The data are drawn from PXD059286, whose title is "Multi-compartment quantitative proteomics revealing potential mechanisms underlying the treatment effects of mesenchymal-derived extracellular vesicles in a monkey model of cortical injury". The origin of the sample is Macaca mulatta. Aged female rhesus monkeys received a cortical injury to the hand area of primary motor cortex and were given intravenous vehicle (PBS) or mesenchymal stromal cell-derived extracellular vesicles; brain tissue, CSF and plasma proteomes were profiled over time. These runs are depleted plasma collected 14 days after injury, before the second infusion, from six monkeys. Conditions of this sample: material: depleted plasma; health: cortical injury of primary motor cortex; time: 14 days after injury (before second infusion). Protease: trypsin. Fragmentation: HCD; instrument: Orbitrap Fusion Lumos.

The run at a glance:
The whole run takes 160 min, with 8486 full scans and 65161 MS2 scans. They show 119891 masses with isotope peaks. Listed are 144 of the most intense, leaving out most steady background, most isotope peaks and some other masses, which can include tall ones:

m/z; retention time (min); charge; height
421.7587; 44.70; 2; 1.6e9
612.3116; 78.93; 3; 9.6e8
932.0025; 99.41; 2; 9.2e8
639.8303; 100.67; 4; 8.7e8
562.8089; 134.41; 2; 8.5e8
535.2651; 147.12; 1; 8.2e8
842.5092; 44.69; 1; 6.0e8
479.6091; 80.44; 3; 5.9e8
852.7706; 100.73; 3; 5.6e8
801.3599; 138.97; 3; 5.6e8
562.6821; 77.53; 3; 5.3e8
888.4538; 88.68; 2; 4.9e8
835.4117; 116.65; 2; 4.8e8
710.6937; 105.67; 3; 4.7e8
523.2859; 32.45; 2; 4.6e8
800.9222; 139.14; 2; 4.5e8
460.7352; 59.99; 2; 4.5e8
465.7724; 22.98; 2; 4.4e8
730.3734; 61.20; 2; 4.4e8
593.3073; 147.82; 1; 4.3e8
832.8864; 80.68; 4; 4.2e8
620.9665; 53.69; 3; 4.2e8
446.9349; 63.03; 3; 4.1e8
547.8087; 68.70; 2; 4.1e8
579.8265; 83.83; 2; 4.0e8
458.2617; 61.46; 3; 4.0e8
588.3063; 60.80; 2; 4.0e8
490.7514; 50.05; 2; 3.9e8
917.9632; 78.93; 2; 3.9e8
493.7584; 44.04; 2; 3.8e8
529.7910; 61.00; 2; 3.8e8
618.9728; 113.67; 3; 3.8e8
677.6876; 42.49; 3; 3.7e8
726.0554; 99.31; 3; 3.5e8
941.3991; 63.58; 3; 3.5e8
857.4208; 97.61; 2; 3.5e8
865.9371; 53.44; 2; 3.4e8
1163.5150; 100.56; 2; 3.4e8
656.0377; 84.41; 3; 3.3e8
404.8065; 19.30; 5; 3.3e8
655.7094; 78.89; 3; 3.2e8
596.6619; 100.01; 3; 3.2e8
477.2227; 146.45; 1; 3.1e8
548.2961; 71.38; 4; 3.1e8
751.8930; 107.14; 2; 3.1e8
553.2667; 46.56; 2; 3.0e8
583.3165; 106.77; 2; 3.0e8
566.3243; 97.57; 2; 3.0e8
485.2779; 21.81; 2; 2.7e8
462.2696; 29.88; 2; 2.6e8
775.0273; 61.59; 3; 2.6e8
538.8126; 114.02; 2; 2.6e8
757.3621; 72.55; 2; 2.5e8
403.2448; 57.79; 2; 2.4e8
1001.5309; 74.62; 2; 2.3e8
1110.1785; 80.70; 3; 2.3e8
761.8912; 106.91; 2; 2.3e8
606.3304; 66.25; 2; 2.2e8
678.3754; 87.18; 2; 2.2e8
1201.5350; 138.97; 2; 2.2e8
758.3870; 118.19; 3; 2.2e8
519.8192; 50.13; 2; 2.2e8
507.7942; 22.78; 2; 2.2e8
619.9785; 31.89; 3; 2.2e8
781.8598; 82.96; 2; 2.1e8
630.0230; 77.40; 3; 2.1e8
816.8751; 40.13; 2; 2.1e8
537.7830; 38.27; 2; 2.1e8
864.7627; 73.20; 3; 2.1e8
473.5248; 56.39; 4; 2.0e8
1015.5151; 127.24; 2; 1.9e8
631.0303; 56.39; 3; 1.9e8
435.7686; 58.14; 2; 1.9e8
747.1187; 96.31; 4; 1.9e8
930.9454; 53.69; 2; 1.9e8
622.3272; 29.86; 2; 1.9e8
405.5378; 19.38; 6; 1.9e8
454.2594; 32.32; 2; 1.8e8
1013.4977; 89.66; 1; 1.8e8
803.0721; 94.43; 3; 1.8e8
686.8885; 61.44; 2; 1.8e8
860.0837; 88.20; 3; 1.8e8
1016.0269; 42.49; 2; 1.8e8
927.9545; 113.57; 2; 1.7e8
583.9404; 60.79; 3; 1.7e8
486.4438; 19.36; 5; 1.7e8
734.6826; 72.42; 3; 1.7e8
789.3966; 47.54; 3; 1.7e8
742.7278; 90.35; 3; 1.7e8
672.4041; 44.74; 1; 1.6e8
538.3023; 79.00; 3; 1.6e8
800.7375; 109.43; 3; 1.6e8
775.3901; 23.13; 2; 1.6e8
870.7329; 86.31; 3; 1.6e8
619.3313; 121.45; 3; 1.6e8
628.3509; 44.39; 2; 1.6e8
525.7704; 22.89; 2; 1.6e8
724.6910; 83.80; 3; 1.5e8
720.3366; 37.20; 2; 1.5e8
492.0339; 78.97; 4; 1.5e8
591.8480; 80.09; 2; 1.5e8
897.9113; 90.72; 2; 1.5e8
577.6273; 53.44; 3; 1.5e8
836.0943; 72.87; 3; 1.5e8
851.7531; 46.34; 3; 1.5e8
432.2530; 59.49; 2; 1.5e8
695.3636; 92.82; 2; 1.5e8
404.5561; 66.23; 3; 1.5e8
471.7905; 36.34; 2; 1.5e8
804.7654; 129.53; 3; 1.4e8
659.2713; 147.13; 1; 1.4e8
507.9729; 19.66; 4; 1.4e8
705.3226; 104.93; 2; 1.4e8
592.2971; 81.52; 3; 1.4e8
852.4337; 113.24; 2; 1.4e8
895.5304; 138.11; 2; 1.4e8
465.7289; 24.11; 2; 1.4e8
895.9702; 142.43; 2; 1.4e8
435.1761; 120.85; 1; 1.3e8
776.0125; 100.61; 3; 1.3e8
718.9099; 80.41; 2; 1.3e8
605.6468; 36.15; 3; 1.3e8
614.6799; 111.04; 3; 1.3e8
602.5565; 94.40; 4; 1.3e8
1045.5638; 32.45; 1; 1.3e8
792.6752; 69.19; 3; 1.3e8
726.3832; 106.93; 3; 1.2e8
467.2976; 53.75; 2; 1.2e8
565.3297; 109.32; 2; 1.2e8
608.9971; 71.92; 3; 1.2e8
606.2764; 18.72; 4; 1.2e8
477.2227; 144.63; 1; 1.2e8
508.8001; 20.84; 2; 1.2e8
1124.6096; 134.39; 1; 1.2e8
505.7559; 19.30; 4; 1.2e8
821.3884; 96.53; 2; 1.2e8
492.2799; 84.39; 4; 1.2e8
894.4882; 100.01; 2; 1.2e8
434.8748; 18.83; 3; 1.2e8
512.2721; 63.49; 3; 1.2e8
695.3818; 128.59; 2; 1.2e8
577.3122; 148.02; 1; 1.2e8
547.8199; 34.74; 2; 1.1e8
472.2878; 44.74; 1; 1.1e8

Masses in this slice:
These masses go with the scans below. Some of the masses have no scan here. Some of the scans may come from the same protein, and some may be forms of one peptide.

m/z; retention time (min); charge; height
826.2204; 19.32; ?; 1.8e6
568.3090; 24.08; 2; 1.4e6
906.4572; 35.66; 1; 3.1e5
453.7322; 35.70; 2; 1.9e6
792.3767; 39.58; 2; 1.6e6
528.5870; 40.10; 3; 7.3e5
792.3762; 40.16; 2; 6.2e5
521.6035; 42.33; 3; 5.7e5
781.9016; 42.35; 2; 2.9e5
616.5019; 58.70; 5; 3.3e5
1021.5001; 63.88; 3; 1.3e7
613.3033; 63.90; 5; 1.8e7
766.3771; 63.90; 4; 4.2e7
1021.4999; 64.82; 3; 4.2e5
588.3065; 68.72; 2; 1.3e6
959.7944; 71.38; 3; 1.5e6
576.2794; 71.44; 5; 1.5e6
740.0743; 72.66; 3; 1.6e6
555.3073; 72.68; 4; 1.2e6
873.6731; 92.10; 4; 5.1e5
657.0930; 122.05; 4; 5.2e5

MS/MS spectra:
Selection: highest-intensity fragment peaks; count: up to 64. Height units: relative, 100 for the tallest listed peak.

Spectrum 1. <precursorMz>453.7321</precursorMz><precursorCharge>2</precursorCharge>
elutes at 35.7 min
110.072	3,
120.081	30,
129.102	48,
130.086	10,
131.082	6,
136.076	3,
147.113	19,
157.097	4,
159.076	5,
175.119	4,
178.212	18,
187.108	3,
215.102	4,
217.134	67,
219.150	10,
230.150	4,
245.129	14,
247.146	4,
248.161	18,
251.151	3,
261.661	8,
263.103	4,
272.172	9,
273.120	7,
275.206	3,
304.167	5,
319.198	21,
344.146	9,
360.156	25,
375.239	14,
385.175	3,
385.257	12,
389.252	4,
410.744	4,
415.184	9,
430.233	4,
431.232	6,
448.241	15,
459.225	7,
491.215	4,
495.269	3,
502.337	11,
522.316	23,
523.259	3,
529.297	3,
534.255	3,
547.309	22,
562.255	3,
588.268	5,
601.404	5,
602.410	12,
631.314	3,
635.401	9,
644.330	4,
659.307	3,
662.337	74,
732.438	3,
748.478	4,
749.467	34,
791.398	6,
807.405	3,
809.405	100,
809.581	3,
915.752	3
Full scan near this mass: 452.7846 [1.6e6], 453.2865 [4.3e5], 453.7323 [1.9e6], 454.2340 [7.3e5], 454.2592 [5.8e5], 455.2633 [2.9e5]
Rank 1: PFDVEATK
Estimated confidence: 0.99
Identified fragments: y7 809.405, y6 662.337, a2 217.134, y1-H2O 129.102, imm(F) 120.081, b3 360.156, y5 547.309, y3 319.198, y1 147.113, y2 248.161, y4 448.241, b2 245.129, y1-NH3 130.086, internal-DVE 344.146, internal-DVEA 415.184, b4 459.225, a4 431.232, y7-H2O 791.398, b5 588.268, internal-FDVE 491.215, y6-H2O 644.330, y4-H2O 430.233, internal-DV 215.102, y2-H2O 230.150, internal-FD 263.103, b6 659.307, a6 631.314, internal-DV-CO 187.108, y5-H2O 529.297

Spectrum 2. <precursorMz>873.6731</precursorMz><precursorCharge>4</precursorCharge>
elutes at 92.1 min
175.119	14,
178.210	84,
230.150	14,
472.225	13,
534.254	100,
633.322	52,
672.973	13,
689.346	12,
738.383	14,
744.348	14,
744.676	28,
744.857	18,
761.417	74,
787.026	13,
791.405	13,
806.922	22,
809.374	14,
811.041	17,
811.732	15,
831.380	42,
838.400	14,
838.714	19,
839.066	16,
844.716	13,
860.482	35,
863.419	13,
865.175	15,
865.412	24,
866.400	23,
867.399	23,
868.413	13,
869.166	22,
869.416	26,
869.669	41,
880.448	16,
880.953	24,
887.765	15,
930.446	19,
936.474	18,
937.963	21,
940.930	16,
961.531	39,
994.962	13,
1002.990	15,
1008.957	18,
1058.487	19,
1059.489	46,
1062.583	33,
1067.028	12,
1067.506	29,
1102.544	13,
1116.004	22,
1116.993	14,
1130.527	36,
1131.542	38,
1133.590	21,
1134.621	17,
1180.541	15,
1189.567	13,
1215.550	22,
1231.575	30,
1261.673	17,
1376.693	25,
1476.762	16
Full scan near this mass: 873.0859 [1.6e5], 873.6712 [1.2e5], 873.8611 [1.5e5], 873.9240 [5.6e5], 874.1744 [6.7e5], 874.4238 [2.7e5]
Rank 1: WERPFDVEATKEEDFHVDQATTVKVPMMR
Estimated confidence: 0.99
Identified fragments: y4 534.254, y6 761.417, y5 633.322, b8 1059.489, b6 831.380, p-NH3++++ isotope 869.669, y8 961.531, b9 1130.527, y7 860.482, y9 1062.583, b10 1231.575, b18+++ isotope 744.676, p-NH3++++ 869.416, y12 1376.693, y15++ isotope 880.953, p-H2O++++ 869.166, b18++ 1116.004, b20++ 1215.550, y14++ 806.922, y16++ 937.963, b7 930.446, b17++ 1058.487, b16++ 1008.957, b12++ 744.857, y11 1261.673, y15++ 880.448, y23+++ 887.765, y21+++ 811.732, b18+++ 744.348, internal-TK 230.150, b13++ 809.374, y13++ 738.383, y1 175.119, b3 472.225, b16+++ 672.973, y28+++ 1102.544, b19+++ 787.026

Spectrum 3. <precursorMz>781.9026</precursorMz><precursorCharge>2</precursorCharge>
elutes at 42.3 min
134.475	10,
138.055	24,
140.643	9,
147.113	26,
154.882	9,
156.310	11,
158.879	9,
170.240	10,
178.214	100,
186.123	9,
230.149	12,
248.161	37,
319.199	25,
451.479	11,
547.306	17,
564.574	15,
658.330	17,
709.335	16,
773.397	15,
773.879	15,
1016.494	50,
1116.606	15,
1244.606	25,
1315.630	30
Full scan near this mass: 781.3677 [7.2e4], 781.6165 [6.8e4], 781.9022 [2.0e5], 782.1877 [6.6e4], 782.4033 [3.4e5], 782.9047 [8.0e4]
Relative to scan 1, this peptide measures about 656.34 Da heavier. The peaks in common include scan 1's y1, y2, y3 and y5. Moved by the same mass: scan 1's b3 to 1016.494 (b8 here), b5 to 1244.606 (b10 here), b6 to 1315.630 (b11 here).
Rank 1: GKWERPFDVEATK
Estimated confidence: 0.90
Identified fragments: b8 1016.494, y2 248.161, b11 1315.630, y1 147.113, b10 1244.606, y3 319.199, y5 547.306, b11++ 658.330, p-NH3++ 773.397, y2-H2O 230.149, b2 186.123

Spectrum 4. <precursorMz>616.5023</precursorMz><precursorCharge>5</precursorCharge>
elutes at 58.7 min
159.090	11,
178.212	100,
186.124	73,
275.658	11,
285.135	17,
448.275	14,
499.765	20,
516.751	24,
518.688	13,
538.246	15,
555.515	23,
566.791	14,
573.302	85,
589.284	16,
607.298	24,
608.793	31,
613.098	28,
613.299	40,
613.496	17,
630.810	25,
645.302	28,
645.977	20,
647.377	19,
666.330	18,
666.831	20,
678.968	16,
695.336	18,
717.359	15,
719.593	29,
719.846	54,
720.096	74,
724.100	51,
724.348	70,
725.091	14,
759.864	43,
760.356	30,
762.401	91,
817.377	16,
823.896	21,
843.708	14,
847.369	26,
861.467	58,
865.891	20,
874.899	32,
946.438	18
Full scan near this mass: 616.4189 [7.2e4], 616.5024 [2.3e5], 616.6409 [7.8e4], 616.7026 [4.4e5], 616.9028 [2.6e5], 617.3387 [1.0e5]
Rank 1: GKW[+15.9949]ERPFDVEATKEEDFHVDQATTVK
Estimated confidence: 0.60
Other possibilities: GKWERP[+15.9949]FDVEATKEEDFHVDQATTVK, probability 0.10
The peaks do not settle the modification site.
Identified fragments (best match): y7 762.401, y10++ 573.302, b2 186.124, y8 861.467, y13++ 759.864, p-NH3^5 isotope 613.299, b16+++ 645.302, p-NH3^5 613.098, b10++ 630.810, b8++ 516.751, y14++ 823.896, y9++ 499.765, b11++ isotope 666.831, y6 647.377, b11++ 666.330, y12++ 695.336, p-NH3^5 2nd isotope 613.496, internal-FH 285.135, y4 448.275, imm(W) 159.090

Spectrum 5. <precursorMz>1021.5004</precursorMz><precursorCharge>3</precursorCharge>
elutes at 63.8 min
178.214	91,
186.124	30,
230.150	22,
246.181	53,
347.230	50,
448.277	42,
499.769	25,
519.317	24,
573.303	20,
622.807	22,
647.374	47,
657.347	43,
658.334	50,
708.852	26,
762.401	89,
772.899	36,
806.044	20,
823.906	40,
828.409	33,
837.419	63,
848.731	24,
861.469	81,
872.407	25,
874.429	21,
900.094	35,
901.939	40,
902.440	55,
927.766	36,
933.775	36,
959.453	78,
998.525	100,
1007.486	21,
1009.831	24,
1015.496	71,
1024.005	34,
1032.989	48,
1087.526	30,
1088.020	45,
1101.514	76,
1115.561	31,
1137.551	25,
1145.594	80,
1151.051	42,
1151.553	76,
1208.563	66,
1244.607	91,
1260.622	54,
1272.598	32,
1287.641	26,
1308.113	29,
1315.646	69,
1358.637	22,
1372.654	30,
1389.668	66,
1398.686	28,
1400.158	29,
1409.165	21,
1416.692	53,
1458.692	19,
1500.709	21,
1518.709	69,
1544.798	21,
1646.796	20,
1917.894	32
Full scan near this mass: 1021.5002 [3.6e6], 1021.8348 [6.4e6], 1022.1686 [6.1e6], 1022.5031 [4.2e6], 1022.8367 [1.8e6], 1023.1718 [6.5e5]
Compared with scan 3, this peptide measures about 1499.69 Da heavier. Shared peaks include scan 3's b2, b10 and b11. Shifted by that mass: scan 3's y1 to 1646.796 (y14 here).
Rank 1: GKWERPFDVEATKEEDFHVDQATTVK
Estimated confidence: 0.99
Identified fragments: y9 998.525, b10 1244.607, y7 762.401, y8 861.469, y10 1145.594, b16++ 959.453, b18++ 1101.514, b19++ isotope 1151.553, p-H2O+++ 1015.496, b11 1315.646, y13 1518.709, b20++ 1208.563, y12 1389.668, b14++ 837.419, b15++ isotope 902.440, y11 1260.622, y2 246.181, b12 1416.692, y3 347.230, b17++ 1032.989, y6 647.374, b5 657.347, b19++ 1151.051, y4 448.277, b15++ 901.939, y14++ 823.906, b13++ 772.899, y18++ 1024.005, b14-H2O++ 828.409, b16 1917.894, b21++ 1272.598, b9 1115.561, b2 186.124, b22++ 1308.113, b24-H2O++ 1400.158, b12-H2O 1398.686, b12++ 708.852, a11 1287.641, y9++ 499.769, y5 519.317, b23++ 1358.637, b10++ 622.807, internal-TK 230.150, y13-H2O 1500.709, y15++ 874.429, b13 1544.798, b24++ 1409.165, y14 1646.796, y10++ 573.303, b25++ 1458.692

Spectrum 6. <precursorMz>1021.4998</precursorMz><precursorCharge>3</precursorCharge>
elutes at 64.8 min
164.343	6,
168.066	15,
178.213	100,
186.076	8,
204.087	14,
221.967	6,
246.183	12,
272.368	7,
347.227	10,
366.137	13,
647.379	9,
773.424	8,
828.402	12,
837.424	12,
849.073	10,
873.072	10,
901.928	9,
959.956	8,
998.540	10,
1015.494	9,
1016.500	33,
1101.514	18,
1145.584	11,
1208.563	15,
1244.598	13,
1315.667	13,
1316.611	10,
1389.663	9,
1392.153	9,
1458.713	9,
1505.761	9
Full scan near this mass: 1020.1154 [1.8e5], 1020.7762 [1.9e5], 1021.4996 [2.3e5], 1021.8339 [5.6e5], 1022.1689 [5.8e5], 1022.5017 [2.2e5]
The same precursor as scan 5. Shared peaks include scan 5's b20++, b25++, y2, y3, y6, y9, y10 and y12.
Rank 1: GKWERPFDVEATKEEDFHVDQATTVK
Estimated confidence: 0.90
Identified fragments: b8 1016.500, b18++ 1101.514, b20++ 1208.563, b10 1244.598, b11 1315.667, b14-H2O++ 828.402, b14++ 837.424, y2 246.183, y10 1145.584, y9 998.540, y3 347.227, p-H2O+++ 1015.494, y6 647.379, b25++ 1458.713, y12 1389.663, b15++ 901.928

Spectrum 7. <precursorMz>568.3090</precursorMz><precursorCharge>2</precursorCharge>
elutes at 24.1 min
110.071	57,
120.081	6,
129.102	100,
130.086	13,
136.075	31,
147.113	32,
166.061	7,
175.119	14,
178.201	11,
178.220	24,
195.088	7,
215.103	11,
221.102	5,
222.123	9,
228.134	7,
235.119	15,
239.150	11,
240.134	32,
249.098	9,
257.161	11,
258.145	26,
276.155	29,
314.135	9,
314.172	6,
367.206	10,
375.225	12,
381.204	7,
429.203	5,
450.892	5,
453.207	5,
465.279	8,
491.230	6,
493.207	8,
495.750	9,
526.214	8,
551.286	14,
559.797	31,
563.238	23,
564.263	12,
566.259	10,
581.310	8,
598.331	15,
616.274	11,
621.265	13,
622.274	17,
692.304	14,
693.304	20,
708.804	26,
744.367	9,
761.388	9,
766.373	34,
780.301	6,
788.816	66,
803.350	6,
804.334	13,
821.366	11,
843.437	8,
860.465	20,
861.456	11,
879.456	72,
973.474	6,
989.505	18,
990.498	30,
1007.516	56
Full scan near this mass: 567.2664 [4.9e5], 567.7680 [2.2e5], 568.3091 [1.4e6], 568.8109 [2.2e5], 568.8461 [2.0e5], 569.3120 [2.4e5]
Rank 1: KQINNYVEK
Estimated confidence: 0.99
Identified fragments: y1-H2O 129.102, y7 879.456, y8 1007.516, y6 766.373, b2-NH3 240.134, y1 147.113, p-NH3++ 559.797, imm(Y) 136.075, y8-NH3 990.498, y2 276.155, y2-H2O 258.145, b7 860.465, b8 989.505, b5 598.331, y1-NH3 130.086, y3 375.225, b2 257.161, b2-H2O 239.150, y7-H2O 861.456, b6-NH3 744.367, b6 761.388, y8-NH3++ 495.750, b5-NH3 581.310, b7-NH3 843.437, internal-IN 228.134, b6++ 381.204
Apparently also in the isolation window: VDVQAGAC[+57.0215]EGK, charge 2, m/z 567.27; its peaks: b2 215.103, b3 314.172, y4 493.207, y6 621.265, y7 692.304

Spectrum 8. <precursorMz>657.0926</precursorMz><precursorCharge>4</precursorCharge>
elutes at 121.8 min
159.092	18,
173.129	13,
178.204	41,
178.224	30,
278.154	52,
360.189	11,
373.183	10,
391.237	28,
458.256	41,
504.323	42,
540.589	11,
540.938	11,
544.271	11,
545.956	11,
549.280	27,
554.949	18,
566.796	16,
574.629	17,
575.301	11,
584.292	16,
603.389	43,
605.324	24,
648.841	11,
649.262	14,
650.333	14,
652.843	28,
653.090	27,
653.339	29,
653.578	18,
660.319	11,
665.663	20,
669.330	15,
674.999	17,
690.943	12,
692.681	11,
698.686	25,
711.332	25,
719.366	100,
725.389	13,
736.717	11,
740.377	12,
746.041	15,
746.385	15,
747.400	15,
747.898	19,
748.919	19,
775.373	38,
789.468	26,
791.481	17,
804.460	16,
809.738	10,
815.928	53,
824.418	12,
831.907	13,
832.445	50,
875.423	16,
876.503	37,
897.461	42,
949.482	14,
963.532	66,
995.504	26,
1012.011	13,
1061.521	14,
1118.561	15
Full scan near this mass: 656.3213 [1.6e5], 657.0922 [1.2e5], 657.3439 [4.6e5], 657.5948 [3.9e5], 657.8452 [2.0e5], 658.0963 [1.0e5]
Rank 1: RLGMFNIYHC[+57.0215]EKLSSWVLLMK
Estimated confidence: 0.99
Identified fragments: b6 719.366, y8 963.532, y13++ 815.928, y2 278.154, b7 832.445, y5 603.389, y4 504.323, y14++ 897.461, b4 458.256, b12++ 775.373, y7 876.503, p-NH3++++ 2nd isotope 653.339, y3 391.237, p-NH3++++ 652.843, p-NH3++++ isotope 653.090, b8 995.504, y6 789.468, b11++ 711.332, b5 605.324, y12++ isotope 747.898, imm(W) 159.092, b13+++ 554.949, b16+++ 674.999, b9++ 566.796, a7 804.460, b14++ 875.423, y12++ 747.400, b17++ 1061.521, b13++ 831.907, b6++ 360.189

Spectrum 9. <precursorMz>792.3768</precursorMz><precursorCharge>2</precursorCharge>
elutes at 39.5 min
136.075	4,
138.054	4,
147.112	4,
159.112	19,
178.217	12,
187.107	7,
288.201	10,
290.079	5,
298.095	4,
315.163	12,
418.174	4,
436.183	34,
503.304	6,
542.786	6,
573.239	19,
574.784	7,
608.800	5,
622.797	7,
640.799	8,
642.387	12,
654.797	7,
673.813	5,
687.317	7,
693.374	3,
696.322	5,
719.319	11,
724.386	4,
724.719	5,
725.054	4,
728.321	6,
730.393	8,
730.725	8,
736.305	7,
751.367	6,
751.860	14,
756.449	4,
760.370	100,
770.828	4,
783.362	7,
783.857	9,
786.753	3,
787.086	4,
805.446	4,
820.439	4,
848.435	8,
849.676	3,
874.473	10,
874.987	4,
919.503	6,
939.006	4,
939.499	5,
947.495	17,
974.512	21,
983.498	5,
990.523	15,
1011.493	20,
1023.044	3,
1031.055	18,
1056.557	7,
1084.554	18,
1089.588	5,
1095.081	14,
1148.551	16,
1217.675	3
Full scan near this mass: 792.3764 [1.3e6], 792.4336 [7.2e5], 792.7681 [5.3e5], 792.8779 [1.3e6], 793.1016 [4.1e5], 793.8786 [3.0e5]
Rank 1: RLGM[+15.9949]FNIYHC[+57.0215]EK
Estimated confidence: 0.90
Identified fragments: p-CH4SO++ 760.370, y3 436.183, b8 1011.493, y4 573.239, b9-CH4SO 1084.554, b8-CH4SO 947.495, b9 1148.551, b11++ 719.319, p-NH3++ 783.857, b7 848.435, p-H2O++ 783.362, b9++ 574.784, y5 736.305, b10++ 654.797, a8 983.498, imm(Y) 136.075, a7 820.439, y1 147.112, y3-H2O 418.174

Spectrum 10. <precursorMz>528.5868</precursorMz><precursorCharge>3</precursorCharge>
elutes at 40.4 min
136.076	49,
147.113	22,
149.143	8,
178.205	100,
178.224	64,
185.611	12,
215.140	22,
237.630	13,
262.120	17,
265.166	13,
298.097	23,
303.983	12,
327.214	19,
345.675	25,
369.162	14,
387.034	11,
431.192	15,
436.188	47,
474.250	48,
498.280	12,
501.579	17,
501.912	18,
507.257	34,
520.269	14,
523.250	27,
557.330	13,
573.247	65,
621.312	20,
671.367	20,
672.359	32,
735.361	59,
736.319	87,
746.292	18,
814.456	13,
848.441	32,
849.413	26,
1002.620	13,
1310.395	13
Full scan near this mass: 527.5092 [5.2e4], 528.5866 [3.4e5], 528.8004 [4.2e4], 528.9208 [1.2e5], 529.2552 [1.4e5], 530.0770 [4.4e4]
The same neutral mass as scan 9, at another charge. The peaks in common include scan 9's b7, y1, y3, y4 and y5.
Rank 1: RLGM[+15.9949]FNIYHC[+57.0215]EK
Estimated confidence: 0.99
Identified fragments: y5 736.319, y4 573.247, b6 735.361, imm(Y) 136.076, b4 474.250, y3 436.188, p-CH4SO+++ 507.257, b7 848.441, internal-HC[+57.0215] 298.097, y1 147.113, b6-CH4SO 671.367, b5 621.312, b3 327.214, internal-FN 262.120, b4++ 237.630

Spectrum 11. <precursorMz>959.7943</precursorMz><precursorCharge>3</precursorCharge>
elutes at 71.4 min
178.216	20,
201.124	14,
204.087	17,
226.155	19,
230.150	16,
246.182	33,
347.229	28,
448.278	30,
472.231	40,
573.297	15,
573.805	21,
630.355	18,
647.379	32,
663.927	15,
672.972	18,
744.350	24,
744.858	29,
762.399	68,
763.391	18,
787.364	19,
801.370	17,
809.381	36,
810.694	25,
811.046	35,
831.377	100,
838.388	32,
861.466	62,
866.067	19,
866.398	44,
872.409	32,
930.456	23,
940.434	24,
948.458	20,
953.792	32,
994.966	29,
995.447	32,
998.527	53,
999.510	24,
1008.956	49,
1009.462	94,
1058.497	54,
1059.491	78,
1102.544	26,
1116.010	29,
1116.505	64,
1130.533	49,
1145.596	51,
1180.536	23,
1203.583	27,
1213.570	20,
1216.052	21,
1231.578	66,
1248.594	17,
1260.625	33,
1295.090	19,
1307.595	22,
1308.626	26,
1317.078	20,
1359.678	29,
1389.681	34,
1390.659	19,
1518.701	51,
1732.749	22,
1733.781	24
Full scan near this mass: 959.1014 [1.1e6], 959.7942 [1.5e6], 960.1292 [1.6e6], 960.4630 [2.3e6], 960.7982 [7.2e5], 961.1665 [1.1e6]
Against scan 6, the neutral mass is about 185.12 Da lighter. Recurring here: scan 6's y2, y3, y6, y9, y10 and y12. Shifted by that mass, divided by the ion's charge: that scan's b8 to 831.377 (b6 here), b10 to 1059.491 (b8 here), b11 to 1130.533 (b9 here), b14++ to 744.858 (b12++ here), b15++ to 809.381 (b13++ here).
Rank 1: WERPFDVEATKEEDFHVDQATTVK
Estimated confidence: 0.99
Identified fragments: b6 831.377, b16++ isotope 1009.462, b8 1059.491, y7 762.399, b10 1231.578, b18++ isotope 1116.505, y8 861.466, b17++ 1058.497, y9 998.527, y13 1518.701, y10 1145.596, b9 1130.533, b16++ 1008.956, b3 472.231, b13++ 809.381, y12 1389.681, y2 246.182, y11 1260.625, p-H2O+++ 953.792, y6 647.379, y4 448.278, b12++ 744.858, b18++ 1116.010, b11 1359.678, y3 347.229, y21++ 1203.583, b15++ 940.434, b7 930.456, b22-H2O++ 1307.595, b10-H2O 1213.570, y6-NH3 630.355, internal-TK 230.150, y10++ 573.297, internal-TV 201.124

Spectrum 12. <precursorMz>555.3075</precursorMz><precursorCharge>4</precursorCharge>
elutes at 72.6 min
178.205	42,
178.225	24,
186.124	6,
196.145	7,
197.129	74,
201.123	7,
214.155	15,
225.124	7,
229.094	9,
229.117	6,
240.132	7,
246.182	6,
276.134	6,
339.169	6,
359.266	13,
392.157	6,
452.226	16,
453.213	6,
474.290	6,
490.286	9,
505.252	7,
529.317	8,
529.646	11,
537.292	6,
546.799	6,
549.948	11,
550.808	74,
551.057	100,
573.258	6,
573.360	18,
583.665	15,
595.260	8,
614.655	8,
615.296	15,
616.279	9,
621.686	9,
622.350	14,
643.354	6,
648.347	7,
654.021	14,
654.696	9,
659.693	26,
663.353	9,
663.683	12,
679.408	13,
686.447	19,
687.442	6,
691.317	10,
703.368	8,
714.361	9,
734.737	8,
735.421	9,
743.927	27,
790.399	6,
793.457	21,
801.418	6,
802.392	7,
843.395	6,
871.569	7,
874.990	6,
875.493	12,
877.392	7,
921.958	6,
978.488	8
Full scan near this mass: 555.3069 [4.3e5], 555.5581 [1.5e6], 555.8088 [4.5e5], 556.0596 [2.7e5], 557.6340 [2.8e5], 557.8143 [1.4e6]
Rank 1: QINNYVEKETQGKIVDLVK
Estimated confidence: 0.99
Identified fragments: p-NH3++++ 551.057, p-H2O++++ 550.808, y13++ 743.927, y17+++ 659.693, y14++ 793.457, y6 686.447, y5 573.360, b4-H2O 452.226, y15+++ 583.665, a2 214.155, b5-H2O 615.296, y3 359.266, y12++ 679.408, b6-H2O 714.361, y16+++ 621.686, internal-NN 229.094, b5-NH3 616.279, y13-NH3++ 735.421, y14+++ 529.317, b2-NH3 225.124, internal-VE-CO 201.123, y8 871.569, b7-H2O 843.395, b4-NH3 453.213, b3-NH3 339.169, y4 474.290, internal-NNY 392.157, y2 246.182, b16-NH3++ 921.958, internal-GK 186.124, y15++ 874.990, internal-VE 229.117

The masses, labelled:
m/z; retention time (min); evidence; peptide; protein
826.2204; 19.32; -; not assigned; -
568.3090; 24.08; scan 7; KQINNYVEK; SERPINA1
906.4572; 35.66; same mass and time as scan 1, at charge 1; PFDVEATK; SERPINA1
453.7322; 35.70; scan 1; PFDVEATK; SERPINA1
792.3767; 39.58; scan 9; RLGM[+15.9949]FNIYHC[+57.0215]EK; SERPINA1
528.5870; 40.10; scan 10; RLGM[+15.9949]FNIYHC[+57.0215]EK; SERPINA1
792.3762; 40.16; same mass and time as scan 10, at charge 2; RLGM[+15.9949]FNIYHC[+57.0215]EK; SERPINA1
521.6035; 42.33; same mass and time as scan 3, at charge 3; GKWERPFDVEATK; SERPINA1
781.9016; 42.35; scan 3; GKWERPFDVEATK; SERPINA1
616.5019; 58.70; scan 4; GKW[+15.9949]ERPFDVEATKEEDFHVDQATTVK (uncertain); SERPINA1, if the peptide is right
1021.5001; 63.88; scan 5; GKWERPFDVEATKEEDFHVDQATTVK; SERPINA1
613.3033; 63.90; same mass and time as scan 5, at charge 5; GKWERPFDVEATKEEDFHVDQATTVK; SERPINA1
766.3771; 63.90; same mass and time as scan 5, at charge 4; GKWERPFDVEATKEEDFHVDQATTVK; SERPINA1
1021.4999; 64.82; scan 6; GKWERPFDVEATKEEDFHVDQATTVK; SERPINA1
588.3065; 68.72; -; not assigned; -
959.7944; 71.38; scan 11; WERPFDVEATKEEDFHVDQATTVK; SERPINA1
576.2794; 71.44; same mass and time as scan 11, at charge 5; WERPFDVEATKEEDFHVDQATTVK; SERPINA1
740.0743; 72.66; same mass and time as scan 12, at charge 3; QINNYVEKETQGKIVDLVK; SERPINA1
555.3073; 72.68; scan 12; QINNYVEKETQGKIVDLVK; SERPINA1
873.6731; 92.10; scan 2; WERPFDVEATKEEDFHVDQATTVKVPMMR; SERPINA1
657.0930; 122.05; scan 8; RLGMFNIYHC[+57.0215]EKLSSWVLLMK; SERPINA1

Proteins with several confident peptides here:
- Scans 1, 2, 3, 5, 6, 7, 8, 9, 10, 11 and 12: 9 peptides of Alpha-1-antitrypsin (SERPINA1, F6U0C8). These scans cover residues 219-238 and 256-307 of its 458 residues. Scan 4 may belong here too.